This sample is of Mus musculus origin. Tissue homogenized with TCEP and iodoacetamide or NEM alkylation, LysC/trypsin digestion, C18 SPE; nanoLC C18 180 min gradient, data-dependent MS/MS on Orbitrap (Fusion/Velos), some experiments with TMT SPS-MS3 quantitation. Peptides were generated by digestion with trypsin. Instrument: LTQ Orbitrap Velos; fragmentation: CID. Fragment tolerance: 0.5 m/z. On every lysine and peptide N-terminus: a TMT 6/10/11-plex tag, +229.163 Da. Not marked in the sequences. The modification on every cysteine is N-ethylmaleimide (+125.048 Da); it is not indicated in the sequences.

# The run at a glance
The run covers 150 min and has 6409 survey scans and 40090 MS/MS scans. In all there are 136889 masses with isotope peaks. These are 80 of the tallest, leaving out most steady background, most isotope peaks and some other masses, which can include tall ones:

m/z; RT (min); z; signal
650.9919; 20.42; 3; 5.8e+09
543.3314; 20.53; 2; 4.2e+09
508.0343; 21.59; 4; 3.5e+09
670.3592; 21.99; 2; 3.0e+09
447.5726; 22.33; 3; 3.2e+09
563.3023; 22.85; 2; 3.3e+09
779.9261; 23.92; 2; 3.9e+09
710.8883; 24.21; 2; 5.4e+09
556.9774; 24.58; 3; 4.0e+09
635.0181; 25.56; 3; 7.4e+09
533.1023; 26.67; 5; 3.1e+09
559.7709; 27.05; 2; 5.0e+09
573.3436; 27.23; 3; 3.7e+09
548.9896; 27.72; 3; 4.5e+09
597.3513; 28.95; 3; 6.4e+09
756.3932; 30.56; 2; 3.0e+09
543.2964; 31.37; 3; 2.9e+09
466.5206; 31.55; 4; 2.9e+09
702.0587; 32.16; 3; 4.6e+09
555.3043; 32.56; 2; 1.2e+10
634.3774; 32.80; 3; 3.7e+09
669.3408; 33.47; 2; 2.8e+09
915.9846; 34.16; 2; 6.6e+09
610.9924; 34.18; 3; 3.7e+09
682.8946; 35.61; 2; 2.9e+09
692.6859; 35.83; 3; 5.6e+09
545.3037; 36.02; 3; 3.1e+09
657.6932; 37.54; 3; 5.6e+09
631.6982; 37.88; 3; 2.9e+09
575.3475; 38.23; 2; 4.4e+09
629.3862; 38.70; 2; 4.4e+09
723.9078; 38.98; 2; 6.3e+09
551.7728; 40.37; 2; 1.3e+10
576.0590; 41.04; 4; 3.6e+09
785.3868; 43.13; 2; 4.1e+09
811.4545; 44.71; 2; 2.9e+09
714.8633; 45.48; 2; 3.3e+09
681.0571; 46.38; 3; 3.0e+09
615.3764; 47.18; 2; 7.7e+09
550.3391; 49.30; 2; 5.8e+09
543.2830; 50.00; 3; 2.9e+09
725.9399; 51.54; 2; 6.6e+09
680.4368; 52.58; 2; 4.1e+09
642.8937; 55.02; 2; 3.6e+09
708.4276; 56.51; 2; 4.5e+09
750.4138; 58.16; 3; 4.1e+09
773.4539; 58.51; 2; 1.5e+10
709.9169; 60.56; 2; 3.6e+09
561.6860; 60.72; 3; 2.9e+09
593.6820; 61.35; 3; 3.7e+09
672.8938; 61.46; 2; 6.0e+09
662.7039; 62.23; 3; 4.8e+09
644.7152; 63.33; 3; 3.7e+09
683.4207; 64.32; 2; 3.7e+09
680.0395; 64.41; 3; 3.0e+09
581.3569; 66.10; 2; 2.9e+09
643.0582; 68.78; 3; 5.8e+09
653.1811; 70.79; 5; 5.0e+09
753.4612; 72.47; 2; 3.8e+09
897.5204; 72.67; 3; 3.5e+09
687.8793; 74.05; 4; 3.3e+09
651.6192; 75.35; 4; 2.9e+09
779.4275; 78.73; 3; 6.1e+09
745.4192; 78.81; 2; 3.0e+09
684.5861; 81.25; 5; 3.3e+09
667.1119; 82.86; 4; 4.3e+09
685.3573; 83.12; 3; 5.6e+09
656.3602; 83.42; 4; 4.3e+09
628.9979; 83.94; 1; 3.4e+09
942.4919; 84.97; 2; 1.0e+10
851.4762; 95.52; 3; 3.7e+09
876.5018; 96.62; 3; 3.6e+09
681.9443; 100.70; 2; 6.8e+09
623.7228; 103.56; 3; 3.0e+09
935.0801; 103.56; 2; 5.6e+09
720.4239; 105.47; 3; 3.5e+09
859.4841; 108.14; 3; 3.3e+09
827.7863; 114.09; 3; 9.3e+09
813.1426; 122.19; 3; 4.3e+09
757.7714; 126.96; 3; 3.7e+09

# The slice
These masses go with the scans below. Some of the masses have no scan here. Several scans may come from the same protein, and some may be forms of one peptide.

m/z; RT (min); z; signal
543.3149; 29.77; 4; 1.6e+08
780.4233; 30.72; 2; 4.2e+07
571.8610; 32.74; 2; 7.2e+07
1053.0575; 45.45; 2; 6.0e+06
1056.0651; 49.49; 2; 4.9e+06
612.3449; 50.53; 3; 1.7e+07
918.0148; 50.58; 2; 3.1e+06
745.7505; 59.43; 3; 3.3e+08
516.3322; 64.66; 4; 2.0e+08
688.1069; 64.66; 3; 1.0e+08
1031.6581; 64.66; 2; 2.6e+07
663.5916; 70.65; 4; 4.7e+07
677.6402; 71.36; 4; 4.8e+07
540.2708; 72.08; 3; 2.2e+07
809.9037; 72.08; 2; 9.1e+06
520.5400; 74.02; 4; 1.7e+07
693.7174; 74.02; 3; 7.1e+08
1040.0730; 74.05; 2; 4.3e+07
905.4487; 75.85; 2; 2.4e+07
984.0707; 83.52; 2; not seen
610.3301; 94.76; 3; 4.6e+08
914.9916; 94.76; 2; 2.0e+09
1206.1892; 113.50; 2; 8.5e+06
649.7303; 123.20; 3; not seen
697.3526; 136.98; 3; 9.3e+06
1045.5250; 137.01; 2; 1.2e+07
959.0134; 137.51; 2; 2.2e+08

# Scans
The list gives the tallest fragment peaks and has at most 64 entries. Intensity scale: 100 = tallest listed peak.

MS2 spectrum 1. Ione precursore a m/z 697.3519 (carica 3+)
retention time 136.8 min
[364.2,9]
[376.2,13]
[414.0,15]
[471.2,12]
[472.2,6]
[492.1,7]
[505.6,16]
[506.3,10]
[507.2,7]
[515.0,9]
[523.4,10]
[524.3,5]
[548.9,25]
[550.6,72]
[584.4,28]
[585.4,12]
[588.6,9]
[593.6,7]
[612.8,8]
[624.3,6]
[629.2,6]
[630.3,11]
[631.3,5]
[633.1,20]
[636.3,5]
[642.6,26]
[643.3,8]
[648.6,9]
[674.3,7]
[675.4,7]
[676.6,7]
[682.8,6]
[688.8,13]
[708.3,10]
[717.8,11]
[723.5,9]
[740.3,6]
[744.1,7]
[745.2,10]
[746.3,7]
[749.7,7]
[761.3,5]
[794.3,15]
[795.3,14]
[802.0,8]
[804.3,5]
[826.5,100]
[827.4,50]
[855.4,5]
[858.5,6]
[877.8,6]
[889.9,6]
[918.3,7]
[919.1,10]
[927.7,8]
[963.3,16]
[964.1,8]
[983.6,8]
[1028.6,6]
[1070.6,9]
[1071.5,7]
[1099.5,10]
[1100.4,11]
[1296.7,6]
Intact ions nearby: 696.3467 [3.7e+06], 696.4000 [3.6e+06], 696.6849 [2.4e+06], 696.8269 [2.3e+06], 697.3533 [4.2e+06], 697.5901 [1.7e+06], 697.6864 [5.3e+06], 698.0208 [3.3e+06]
Assignments: 471.2 is y4, 794.3 is y7, 630.3 is b4, 826.5 is b6, 1070.6 is b8, 584.4 is b9^2, 1296.7 is b10, 927.7 is b15^2, 963.3 is b16^2, 631.3 is b4 isotope, 827.4 is b6 isotope, 1071.5 is b8 isotope
Peptide call: DVGEPVPFPEPPESFAF
P(correct): 90%
Competing matches: none
Protein: Leucine-rich PPR motif-containing protein, mitochondrial (Lrpprc, Q6PB66)

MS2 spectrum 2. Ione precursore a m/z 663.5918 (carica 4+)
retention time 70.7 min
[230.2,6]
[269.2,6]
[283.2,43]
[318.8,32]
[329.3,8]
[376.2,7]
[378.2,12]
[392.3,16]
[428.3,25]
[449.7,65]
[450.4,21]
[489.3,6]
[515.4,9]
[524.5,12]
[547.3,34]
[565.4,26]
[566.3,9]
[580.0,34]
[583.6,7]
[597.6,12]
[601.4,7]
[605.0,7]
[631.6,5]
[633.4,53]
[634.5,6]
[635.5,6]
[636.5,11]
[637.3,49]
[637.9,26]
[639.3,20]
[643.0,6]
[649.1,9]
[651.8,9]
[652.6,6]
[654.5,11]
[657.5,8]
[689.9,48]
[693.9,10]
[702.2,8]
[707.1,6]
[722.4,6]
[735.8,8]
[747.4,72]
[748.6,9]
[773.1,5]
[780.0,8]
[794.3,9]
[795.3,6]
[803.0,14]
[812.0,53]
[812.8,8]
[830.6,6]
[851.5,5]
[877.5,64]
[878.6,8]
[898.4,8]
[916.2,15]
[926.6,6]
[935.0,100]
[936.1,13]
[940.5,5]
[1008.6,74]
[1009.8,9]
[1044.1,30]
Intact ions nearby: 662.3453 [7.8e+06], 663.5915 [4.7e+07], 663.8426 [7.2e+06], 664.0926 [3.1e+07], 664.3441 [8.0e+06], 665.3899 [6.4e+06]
Assignments: 605.0 is y7^2, 633.4 is y8^2, 689.9 is y9^2, 747.4 is y10^2, 812.0 is y11^2, 877.5 is y12^2, 935.0 is y13^2, 1008.6 is y14^2, 329.3 is b1, 428.3 is b2, 565.4 is b3, 283.2 is b3^2, 636.5 is b4, 318.8 is b4^2, 392.3 is b5^2, 898.4 is b6, 449.7 is b6^2, 515.4 is b7^2, 580.0 is b8^2, 637.3 is b9^2, 693.9 is b10^2, 722.4 is b11^2, 780.0 is b12^2, 803.0 is y11-18^2, 547.3 is y6^2 or b3-18
Peptide call: VVHAFDMEDLGDKAVYCR
P(correct): 99%
Competing matches: none
Protein: CDGSH iron-sulfur domain-containing protein 1 (Cisd1, Q91WS0)

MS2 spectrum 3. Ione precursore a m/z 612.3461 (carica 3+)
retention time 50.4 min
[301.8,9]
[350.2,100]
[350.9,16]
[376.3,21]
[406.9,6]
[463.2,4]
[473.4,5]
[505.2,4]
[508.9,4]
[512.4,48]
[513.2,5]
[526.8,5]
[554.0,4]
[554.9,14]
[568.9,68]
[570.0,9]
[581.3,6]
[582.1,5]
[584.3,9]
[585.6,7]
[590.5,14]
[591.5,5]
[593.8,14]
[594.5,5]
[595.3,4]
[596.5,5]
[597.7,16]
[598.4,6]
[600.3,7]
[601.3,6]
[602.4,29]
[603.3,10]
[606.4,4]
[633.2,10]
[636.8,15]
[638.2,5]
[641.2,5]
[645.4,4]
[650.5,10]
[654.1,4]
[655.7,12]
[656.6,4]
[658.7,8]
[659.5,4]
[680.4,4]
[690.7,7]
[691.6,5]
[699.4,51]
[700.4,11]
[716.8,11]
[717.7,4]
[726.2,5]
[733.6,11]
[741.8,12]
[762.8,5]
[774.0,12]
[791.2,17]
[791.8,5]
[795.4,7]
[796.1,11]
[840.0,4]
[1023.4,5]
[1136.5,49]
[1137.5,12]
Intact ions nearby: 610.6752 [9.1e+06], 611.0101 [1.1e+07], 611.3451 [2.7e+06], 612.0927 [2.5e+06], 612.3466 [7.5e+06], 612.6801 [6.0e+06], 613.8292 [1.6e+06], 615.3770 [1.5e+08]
Assignments: 376.3 is y1, 505.2 is y2, 602.4 is y3, 301.8 is y3^2, 699.4 is y4, 350.2 is y4^2, 406.9 is y5^2, 795.4 is b4, 1023.4 is b6, 512.4 is b6^2, 1136.5 is b7, 568.9 is b7^2, 584.3 is y3-18, 603.3 is y3 isotope, 700.4 is y4 isotope, 1137.5 is b7 isotope
Peptide call: HCVTLDLPPEK
P(correct): 99%
Competing matches: none
Protein: Leucine-rich PPR motif-containing protein, mitochondrial (Lrpprc, Q6PB66)

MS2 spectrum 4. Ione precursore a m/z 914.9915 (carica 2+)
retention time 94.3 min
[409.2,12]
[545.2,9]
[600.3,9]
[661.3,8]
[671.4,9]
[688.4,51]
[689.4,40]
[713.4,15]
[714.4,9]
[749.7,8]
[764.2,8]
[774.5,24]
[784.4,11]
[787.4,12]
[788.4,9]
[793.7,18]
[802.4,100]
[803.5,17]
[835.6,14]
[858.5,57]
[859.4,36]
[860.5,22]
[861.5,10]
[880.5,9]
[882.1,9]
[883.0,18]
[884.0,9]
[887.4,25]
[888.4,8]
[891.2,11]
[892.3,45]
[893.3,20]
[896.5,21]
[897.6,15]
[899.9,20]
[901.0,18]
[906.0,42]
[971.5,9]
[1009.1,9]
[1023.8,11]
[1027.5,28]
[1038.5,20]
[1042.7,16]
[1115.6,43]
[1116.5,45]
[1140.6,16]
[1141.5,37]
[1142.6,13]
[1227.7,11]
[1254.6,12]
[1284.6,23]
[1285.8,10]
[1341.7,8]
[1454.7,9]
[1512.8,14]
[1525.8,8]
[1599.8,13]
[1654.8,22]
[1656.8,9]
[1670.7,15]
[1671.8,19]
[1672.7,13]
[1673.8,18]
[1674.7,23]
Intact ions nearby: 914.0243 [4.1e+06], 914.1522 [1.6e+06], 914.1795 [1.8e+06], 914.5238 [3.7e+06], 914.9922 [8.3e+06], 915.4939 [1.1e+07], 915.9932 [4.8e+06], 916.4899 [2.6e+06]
Assignments: 688.4 is y6, 409.2 is y7^2, 1027.5 is y9, 1140.6 is y10, 1227.7 is y11, 1284.6 is y12, 1512.8 is y13, 545.2 is b2, 802.4 is b5, 1141.5 is b8, 1254.6 is b9, 1341.7 is b10, 1454.7 is b11, 1525.8 is b12, 1654.8 is b13, 896.5 is y8-18, 784.4 is b5-18, 661.3 is a4, 774.5 is a5, 887.4 is a6, 671.4 is b4-18 or y6-17, 906.0 is precursor-18^2, 803.5 is b5 isotope, 897.6 is y8-18 isotope, 1142.6 is b8 isotope, 1285.8 is y12 isotope
Peptide call: SCGSLLPELSLAER
P(correct): 99%
Competing matches: none
Protein: Leucine-rich PPR motif-containing protein, mitochondrial (Lrpprc, Q6PB66)

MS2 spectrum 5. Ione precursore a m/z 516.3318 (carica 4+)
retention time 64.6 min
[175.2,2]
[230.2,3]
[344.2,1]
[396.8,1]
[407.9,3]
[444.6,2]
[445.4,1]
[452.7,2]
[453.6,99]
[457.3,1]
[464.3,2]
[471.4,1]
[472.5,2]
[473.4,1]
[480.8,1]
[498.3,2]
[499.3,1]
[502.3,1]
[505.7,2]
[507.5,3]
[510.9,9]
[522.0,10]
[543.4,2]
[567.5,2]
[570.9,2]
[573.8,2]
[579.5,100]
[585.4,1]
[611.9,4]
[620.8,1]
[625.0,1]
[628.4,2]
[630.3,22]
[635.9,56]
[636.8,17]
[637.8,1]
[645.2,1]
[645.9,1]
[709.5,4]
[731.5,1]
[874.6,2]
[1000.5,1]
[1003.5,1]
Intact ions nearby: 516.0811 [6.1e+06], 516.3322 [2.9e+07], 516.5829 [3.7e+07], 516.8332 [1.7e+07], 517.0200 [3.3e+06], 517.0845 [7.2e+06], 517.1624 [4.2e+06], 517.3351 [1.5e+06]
Assignments: 453.6 is y5^2, 510.9 is y6^2, 573.8 is y10^3, 407.9 is b3^2, 522.0 is b5^2, 579.5 is b6^2, 635.9 is b7^2, 709.5 is b8^2, 630.3 is b10^3, 628.4 is y3-17
Peptide call: NLKLDDLFLKR
P(correct): 99%
Competing matches: none
Protein: Leucine-rich PPR motif-containing protein, mitochondrial (Lrpprc, Q6PB66)

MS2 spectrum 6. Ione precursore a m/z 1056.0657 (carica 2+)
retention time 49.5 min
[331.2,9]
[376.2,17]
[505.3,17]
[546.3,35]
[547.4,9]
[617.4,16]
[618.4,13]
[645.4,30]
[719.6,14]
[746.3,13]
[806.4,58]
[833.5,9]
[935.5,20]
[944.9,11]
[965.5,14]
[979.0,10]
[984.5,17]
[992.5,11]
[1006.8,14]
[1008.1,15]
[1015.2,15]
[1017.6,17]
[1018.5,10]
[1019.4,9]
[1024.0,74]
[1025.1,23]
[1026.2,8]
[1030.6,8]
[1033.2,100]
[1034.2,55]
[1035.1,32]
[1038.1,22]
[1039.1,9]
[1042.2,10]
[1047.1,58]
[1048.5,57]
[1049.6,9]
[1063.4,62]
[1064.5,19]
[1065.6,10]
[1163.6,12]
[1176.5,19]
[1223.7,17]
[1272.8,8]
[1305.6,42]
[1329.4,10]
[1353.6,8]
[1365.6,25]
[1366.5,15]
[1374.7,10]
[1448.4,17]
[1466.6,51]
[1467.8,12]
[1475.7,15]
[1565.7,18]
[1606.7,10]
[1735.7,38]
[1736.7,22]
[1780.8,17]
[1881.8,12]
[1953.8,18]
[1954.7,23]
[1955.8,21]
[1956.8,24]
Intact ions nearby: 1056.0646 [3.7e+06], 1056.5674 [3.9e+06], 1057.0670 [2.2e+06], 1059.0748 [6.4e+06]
Assignments: 376.2 is y1, 505.3 is y2, 806.4 is y5, 935.5 is y6, 1048.5 is y7, 1163.6 is y8, 1365.6 is y10, 1466.6 is y11, 1565.7 is y12, 1780.8 is y14, 331.2 is b1, 546.3 is b3, 645.4 is b4, 746.3 is b5, 833.5 is b6, 1063.4 is b8, 1176.5 is b9, 1305.6 is b10, 1606.7 is b13, 1735.7 is b14, 1030.6 is y7-18, 1475.7 is b12-18, 617.4 is a4, 1047.1 is precursor-18^2, 547.4 is b3 isotope, 1049.6 is y7 isotope, 1064.5 is b8 isotope, 1366.5 is y10 isotope, 1467.8 is y11 isotope, 1736.7 is b14 isotope
Peptide call: TSQVTSS(+27.99)DLESTLEK
P(correct): 80%
Competing matches: TSQVTS(+27.99)SDLESTLEK - 10%
Protein: Leucine-rich PPR motif-containing protein, mitochondrial (Lrpprc, Q6PB66)

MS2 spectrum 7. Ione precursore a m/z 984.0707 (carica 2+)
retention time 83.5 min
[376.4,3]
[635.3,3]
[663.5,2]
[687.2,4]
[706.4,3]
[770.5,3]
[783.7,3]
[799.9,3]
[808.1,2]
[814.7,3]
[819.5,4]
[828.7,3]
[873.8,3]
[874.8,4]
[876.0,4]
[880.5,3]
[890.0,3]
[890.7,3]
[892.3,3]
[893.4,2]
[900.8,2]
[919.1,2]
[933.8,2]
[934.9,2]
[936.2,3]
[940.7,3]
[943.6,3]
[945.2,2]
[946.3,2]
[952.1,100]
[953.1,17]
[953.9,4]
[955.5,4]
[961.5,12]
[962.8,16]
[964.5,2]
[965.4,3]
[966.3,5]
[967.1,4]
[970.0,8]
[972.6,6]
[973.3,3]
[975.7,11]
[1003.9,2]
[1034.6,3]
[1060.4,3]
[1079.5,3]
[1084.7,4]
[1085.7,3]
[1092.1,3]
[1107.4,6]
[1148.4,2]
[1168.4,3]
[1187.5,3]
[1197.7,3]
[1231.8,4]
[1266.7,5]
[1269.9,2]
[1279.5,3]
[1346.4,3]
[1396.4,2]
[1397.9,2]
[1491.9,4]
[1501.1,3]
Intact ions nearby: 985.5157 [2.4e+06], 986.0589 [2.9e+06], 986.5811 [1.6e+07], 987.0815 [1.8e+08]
Assignments: 376.4 is y1, 635.3 is y3, 706.4 is y4, 819.5 is y5, 890.7 is y6, 1231.8 is y9, 1491.9 is y11, 964.5 is b6
Peptide call: M(+15.99)VFINNIALAQMK
P(correct): 90%
Competing matches: none
Protein: Leucine-rich PPR motif-containing protein, mitochondrial (Lrpprc, Q6PB66)

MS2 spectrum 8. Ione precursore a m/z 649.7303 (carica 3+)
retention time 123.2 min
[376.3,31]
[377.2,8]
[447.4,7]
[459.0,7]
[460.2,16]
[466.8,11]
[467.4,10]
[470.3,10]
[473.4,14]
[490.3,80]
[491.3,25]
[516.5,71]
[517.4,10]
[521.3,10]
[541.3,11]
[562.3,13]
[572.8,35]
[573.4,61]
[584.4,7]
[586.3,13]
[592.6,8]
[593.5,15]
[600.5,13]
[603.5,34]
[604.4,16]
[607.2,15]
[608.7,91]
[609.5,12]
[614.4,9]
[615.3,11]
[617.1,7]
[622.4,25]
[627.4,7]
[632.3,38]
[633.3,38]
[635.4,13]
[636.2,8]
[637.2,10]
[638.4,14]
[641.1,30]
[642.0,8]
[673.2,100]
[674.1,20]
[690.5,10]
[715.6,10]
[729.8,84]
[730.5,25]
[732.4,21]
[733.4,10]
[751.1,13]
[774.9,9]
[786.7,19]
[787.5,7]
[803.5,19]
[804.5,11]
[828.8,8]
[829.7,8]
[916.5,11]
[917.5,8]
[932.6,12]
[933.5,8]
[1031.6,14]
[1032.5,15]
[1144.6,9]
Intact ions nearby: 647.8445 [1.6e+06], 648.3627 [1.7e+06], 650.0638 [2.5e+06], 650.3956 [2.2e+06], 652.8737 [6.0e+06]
Assignments: 376.3 is y1, 490.3 is y2, 603.5 is y3, 732.4 is y4, 803.5 is y5, 916.5 is y6, 459.0 is y6^2, 690.5 is b4, 932.6 is b6, 466.8 is b6^2, 1031.6 is b7, 516.5 is b7^2, 1144.6 is b8, 608.7 is b9^2, 673.2 is b10^2, 729.8 is b11^2, 786.7 is b12^2, 572.8 is b8^2 or y8^2, 377.2 is y1 isotope, 491.3 is y2 isotope, 604.4 is y3 isotope, 733.4 is y4 isotope, 917.5 is y6 isotope, 933.5 is b6 isotope
Peptide call: SIFLNQVLAEINK
P(correct): 99%
Competing matches: none
Protein: Exocyst complex component 4 (Exoc4, O35382)

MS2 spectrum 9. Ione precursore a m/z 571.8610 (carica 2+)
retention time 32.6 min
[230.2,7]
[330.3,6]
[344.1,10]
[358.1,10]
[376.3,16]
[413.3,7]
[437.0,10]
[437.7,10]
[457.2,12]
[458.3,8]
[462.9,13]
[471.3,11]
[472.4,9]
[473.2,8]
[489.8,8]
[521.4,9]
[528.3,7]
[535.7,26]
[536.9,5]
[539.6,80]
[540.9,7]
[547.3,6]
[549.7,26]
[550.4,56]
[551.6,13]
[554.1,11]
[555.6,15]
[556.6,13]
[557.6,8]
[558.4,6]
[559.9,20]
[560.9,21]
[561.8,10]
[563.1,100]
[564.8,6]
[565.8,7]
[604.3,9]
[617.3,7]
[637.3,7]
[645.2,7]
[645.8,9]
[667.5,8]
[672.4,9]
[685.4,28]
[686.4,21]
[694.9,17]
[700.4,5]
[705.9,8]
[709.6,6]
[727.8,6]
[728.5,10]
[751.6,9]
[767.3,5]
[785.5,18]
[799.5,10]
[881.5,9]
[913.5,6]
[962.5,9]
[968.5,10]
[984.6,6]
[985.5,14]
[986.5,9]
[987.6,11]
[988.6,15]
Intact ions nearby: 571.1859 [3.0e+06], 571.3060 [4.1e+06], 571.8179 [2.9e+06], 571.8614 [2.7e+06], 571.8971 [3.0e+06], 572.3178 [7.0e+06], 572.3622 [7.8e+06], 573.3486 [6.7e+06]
Assignments: 672.4 is y6, 785.5 is y7, 358.1 is b1, 471.3 is b2, 685.4 is b4, 881.5 is b6, 968.5 is b7, 344.1 is y3-17, 767.3 is y7-18, 667.5 is b4-18, 330.3 is a1, 563.1 is precursor-18^2
Peptide call: QLTLPVSR
P(correct): 95%
Competing matches: none
Protein: Man(5)GlcNAc(2)-PP-dolichol translocation protein RFT1 (Rft1, Q8C3B8)

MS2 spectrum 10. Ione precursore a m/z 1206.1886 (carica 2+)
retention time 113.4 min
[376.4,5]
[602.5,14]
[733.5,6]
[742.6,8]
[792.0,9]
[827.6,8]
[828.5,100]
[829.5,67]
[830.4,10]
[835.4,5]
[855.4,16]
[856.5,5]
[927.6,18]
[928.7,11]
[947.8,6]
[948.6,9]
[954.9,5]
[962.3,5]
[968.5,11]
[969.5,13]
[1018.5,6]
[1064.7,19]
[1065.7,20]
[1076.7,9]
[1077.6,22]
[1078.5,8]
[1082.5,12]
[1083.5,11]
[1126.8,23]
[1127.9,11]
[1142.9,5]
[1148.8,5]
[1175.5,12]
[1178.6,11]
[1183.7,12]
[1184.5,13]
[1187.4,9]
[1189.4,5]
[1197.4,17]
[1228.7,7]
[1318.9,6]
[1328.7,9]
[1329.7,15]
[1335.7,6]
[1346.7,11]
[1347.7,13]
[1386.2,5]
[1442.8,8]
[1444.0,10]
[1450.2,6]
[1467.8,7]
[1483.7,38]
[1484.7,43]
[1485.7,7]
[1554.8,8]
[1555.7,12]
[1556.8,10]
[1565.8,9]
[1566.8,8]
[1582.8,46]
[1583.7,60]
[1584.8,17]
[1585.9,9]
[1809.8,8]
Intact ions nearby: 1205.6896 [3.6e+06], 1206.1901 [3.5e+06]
Assignments: 376.4 is y1, 602.5 is y3, 828.5 is y5, 927.6 is y6, 1064.7 is y7, 1442.8 is y10, 855.4 is b5, 968.5 is b6, 1082.5 is b7, 1183.7 is b8, 1346.7 is b9, 1483.7 is b10, 1582.8 is b11, 792.0 is b11^2, 1329.7 is b9-17, 1565.8 is b11-17, 827.6 is a5, 1554.8 is a11, 1328.7 is y9 or b9-18, 829.5 is y5 isotope, 856.5 is b5 isotope, 928.7 is y6 isotope, 1484.7 is b10 isotope, 1566.8 is b11-17 isotope
Peptide call: GICNLLNTYHVPELIK picked at isotope +1
P(correct): 75%
Competing matches: GICNLLN(+0.98)TYHVPELIK - 20%
Protein: Leucine-rich PPR motif-containing protein, mitochondrial (Lrpprc, Q6PB66)

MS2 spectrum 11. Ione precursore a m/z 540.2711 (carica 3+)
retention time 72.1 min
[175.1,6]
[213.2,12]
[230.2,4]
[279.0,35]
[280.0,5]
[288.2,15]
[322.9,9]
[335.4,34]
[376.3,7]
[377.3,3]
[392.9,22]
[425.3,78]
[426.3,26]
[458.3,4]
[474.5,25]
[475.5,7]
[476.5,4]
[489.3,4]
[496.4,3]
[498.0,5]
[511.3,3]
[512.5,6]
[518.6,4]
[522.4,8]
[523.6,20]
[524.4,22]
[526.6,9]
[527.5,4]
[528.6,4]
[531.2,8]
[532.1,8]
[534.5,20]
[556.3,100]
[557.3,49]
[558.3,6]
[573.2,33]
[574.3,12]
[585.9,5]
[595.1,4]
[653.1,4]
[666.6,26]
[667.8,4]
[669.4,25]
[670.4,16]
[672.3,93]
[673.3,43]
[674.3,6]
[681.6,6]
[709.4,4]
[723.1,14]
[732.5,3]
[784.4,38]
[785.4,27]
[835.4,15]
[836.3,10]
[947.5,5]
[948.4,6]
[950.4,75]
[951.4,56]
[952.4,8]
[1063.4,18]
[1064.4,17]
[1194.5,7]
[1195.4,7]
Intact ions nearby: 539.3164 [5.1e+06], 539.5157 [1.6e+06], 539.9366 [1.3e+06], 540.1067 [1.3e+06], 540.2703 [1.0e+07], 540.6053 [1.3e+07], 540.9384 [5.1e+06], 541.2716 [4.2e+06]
Assignments: 175.1 is y1, 288.2 is y2, 425.3 is y3, 213.2 is y3^2, 556.3 is y4, 279.0 is y4^2, 669.4 is y5, 335.4 is y5^2, 784.4 is y6, 392.9 is y6^2, 947.5 is y7, 474.5 is y7^2, 458.3 is b1, 573.2 is b2, 672.3 is b3, 835.4 is b4, 950.4 is b5, 1063.4 is b6, 532.1 is b6^2, 1194.5 is b7, 666.6 is b8^2, 723.1 is b9^2, 523.6 is y8^2 or b6-18^2, 534.5 is precursor-18^3, 426.3 is y3 isotope, 557.3 is y4 isotope, 574.3 is b2 isotope, 673.3 is b3 isotope, 836.3 is b4 isotope, 951.4 is b5 isotope
Peptide call: CDVYDIMHLR
P(correct): 99%
Competing matches: none
Protein: NADH dehydrogenase [ubiquinone] 1 alpha subcomplex subunit 9, mitochondrial (Ndufa9, Q9DC69)

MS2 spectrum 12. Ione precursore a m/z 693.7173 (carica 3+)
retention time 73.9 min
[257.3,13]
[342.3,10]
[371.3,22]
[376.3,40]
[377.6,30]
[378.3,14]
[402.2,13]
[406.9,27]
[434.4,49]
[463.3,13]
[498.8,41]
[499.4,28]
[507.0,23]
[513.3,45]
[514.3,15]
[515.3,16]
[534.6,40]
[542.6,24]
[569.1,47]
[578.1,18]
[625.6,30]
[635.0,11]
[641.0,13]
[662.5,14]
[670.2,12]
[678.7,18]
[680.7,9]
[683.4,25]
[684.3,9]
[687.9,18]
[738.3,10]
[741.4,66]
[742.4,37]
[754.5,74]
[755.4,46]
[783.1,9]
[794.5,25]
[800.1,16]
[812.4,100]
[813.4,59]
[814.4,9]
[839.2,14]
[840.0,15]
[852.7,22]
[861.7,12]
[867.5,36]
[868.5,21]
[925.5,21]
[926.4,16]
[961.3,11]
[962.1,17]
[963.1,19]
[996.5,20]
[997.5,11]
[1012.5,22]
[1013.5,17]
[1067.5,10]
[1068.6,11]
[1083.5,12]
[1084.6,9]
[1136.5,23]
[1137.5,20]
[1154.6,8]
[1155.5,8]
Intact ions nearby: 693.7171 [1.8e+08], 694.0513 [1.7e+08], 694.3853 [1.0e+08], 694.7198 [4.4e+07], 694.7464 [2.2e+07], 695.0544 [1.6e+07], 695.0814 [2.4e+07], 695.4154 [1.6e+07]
Assignments: 376.3 is y1, 513.3 is y2, 257.3 is y2^2, 741.4 is y3, 371.3 is y3^2, 812.4 is y4, 406.9 is y4^2, 925.5 is y5, 463.3 is y5^2, 1012.5 is y6, 507.0 is y6^2, 1083.5 is y7, 542.6 is y7^2, 783.1 is y12^2, 402.2 is b2, 515.3 is b3, 683.4 is b5, 754.5 is b6, 867.5 is b7, 434.4 is b7^2, 996.5 is b8, 498.8 is b8^2, 1067.5 is b9, 534.6 is b9^2, 1154.6 is b10, 578.1 is b10^2, 670.2 is b12^2, 852.7 is b14^2, 569.1 is b10-18^2, 625.6 is b11-18^2, 687.9 is precursor-18^3, 514.3 is y2 isotope, 684.3 is b5 isotope, 742.4 is y3 isotope, 755.4 is b6 isotope, 813.4 is y4 isotope, 868.5 is b7 isotope, 997.5 is b8 isotope, 1013.5 is y6 isotope, 1084.6 is y7 isotope
Peptide call: GDLPAALEASIACHK
P(correct): 99%
Competing matches: none
Protein: Leucine-rich PPR motif-containing protein, mitochondrial (Lrpprc, Q6PB66)

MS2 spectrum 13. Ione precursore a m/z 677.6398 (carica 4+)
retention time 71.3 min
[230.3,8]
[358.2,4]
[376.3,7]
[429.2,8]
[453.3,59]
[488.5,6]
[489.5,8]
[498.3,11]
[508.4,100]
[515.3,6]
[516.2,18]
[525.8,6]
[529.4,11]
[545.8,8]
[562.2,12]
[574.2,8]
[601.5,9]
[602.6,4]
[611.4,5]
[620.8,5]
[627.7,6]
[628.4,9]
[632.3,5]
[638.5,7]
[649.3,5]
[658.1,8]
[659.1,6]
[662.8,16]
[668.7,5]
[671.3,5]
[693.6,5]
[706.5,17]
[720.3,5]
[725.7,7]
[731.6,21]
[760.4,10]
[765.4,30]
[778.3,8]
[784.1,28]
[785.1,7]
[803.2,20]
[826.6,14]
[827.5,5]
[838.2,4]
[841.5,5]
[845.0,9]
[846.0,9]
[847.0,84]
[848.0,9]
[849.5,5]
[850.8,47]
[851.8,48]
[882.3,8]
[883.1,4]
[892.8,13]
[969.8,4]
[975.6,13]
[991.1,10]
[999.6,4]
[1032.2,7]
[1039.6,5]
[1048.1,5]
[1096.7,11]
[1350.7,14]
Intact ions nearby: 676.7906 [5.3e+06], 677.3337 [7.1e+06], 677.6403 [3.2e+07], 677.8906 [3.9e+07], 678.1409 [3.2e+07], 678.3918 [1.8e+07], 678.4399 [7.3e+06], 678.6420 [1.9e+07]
Assignments: 376.3 is y1, 508.4 is y6^2, 529.4 is y11^3, 999.6 is y15^2, 1048.1 is y16^2, 1096.7 is y17^2, 731.6 is y17^3, 760.4 is y18^3, 784.1 is y19^3, 803.2 is y20^3, 429.2 is b3, 516.2 is b4, 562.2 is b10^2, 1350.7 is b12, 847.0 is b15^2, 1032.2 is b18^2, 515.3 is y2-17, 892.8 is y13-18^2, 498.3 is b4-18, 601.5 is y8^2 or y13^3, 975.6 is b17^2 or b9-18
Peptide call: AGASPPPVSELDRADAWLLRK
P(correct): 99%
Competing matches: none
Protein: Transmembrane protein 160 (Tmem160, Q9D938)

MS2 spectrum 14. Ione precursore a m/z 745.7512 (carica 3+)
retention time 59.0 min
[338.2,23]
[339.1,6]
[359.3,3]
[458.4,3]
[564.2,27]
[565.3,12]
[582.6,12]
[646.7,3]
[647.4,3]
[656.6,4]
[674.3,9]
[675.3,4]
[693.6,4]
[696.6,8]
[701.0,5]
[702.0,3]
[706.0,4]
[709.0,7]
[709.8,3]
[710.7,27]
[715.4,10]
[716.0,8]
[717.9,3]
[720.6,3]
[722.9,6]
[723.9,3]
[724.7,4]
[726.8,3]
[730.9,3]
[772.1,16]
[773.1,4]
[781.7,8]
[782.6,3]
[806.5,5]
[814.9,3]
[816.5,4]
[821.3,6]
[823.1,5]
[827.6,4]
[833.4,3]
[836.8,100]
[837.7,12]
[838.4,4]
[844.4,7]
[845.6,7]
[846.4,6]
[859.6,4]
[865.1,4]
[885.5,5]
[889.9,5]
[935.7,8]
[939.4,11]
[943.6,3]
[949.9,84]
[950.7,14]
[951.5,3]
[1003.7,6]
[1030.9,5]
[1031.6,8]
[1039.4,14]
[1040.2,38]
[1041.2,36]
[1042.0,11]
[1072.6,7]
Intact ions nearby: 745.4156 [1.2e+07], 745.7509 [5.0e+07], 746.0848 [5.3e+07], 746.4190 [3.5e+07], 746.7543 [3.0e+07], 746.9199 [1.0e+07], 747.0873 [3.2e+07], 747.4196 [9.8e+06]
Assignments: 338.2 is y2, 564.2 is y4, 806.5 is y6, 582.6 is y7^2, 696.6 is y9^2, 781.7 is y11^2, 939.4 is y14^2, 359.3 is b1, 458.4 is b2, 674.3 is b4, 844.4 is b6, 943.6 is b7, 1072.6 is b8, 715.4 is b9^2, 772.1 is b10^2, 836.8 is b11^2, 949.9 is b13^2, 565.3 is y4 isotope
Peptide call: EVSEAVVEKLEPEYR
P(correct): 99%
Competing matches: none
Protein: Basement membrane-specific heparan sulfate proteoglycan core protein (Hspg2, E9PZ16)

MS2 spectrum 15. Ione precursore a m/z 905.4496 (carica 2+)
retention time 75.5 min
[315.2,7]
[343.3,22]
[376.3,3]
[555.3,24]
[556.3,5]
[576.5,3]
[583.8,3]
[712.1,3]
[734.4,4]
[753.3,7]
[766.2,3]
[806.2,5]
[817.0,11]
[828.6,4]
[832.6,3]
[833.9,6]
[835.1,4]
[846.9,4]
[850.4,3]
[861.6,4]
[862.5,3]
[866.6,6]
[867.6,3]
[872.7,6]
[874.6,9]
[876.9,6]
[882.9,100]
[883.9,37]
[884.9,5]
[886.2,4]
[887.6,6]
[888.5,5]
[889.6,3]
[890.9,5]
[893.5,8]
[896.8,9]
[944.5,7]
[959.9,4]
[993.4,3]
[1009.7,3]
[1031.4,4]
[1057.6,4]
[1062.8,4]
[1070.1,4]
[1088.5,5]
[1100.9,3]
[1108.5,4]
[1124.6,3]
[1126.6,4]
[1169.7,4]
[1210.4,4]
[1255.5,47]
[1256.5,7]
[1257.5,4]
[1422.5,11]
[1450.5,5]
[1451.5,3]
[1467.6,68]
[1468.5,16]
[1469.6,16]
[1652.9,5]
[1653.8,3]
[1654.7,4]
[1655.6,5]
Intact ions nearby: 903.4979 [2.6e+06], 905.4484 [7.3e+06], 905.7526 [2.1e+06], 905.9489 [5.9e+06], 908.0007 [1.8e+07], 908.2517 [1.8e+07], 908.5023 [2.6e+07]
Assignments: no ion series assigned
Peptide call: not identified

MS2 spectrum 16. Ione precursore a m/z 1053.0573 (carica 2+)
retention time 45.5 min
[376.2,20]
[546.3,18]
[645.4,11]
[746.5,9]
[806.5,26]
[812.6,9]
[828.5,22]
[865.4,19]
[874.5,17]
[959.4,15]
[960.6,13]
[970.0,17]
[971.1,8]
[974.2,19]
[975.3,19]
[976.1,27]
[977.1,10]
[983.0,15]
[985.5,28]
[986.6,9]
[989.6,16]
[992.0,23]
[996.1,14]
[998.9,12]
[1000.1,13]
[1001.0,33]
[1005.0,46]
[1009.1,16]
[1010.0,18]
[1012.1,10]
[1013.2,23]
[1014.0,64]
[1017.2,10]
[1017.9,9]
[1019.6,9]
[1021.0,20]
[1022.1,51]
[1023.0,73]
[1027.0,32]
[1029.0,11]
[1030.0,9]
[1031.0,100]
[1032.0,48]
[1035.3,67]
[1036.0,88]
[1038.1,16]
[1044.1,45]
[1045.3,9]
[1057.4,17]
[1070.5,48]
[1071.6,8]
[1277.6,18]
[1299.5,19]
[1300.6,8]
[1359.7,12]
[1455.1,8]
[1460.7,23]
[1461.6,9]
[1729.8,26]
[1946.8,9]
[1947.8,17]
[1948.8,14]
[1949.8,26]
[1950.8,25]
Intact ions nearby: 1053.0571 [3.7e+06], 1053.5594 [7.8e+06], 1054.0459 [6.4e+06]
Assignments: 376.2 is y1, 806.5 is y5, 1070.5 is y7, 1359.7 is y10, 1460.7 is y11, 546.3 is b3, 645.4 is b4, 746.5 is b5, 1035.3 is b8, 1299.5 is b10, 1729.8 is b14, 1044.1 is precursor-18^2, 1071.6 is y7 isotope, 1300.6 is b10 isotope, 1461.6 is y11 isotope
Peptide call: TSQVTSSDLESTLEK with a sodium ion in place of a proton (+21.982 Da) (unlocalised)
P(correct): 40%
Competing matches: none
Protein: Leucine-rich PPR motif-containing protein, mitochondrial (Lrpprc, Q6PB66), if the peptide is right

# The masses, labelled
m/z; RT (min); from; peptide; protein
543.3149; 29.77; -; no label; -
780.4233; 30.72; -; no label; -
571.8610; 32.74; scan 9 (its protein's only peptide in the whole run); QLTLPVSR; Rft1 (rests on one peptide)
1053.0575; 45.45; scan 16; TSQVTSSDLESTLEK plus a sodium ion in place of a proton (+21.982 Da), site not determined (only a guess); Lrpprc, if the peptide is right
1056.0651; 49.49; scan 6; TSQVTSS(+27.99)DLESTLEK (site uncertain); Lrpprc
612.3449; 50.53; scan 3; HCVTLDLPPEK; Lrpprc
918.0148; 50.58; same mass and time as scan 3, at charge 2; HCVTLDLPPEK; Lrpprc
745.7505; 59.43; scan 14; EVSEAVVEKLEPEYR; Hspg2
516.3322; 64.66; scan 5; NLKLDDLFLKR; Lrpprc
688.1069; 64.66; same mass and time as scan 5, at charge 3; NLKLDDLFLKR; Lrpprc
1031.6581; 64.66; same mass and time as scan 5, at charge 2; NLKLDDLFLKR; Lrpprc
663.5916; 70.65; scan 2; VVHAFDMEDLGDKAVYCR; Cisd1
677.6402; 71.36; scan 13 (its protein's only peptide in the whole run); AGASPPPVSELDRADAWLLRK; Tmem160 (rests on one peptide)
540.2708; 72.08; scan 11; CDVYDIMHLR; Ndufa9
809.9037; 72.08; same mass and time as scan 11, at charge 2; CDVYDIMHLR; Ndufa9
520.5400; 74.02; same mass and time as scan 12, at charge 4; GDLPAALEASIACHK; Lrpprc
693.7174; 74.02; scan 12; GDLPAALEASIACHK; Lrpprc
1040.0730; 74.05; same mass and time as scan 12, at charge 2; GDLPAALEASIACHK; Lrpprc
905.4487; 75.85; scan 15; no label; -
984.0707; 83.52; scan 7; M(+15.99)VFINNIALAQMK; Lrpprc
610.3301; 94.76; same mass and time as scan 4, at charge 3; SCGSLLPELSLAER; Lrpprc
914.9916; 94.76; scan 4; SCGSLLPELSLAER; Lrpprc
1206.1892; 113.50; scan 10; GICNLLNTYHVPELIK picked at isotope +1 (uncertain); Lrpprc
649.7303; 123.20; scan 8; SIFLNQVLAEINK; Exoc4
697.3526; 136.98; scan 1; DVGEPVPFPEPPESFAF; Lrpprc
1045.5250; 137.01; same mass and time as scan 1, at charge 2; DVGEPVPFPEPPESFAF; Lrpprc
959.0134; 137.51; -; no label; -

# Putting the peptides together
- Scans 1, 3, 4, 5, 6, 7, 10 and 12: 8 peptides of Leucine-rich PPR motif-containing protein, mitochondrial (Lrpprc, Q6PB66). These scans cover residues 128-141, 378-388, 624-639, 655-669, 835-849, 1175-1187, 1346-1356 and 1363-1379 of its 1392 residues. Scan 16 may belong here too.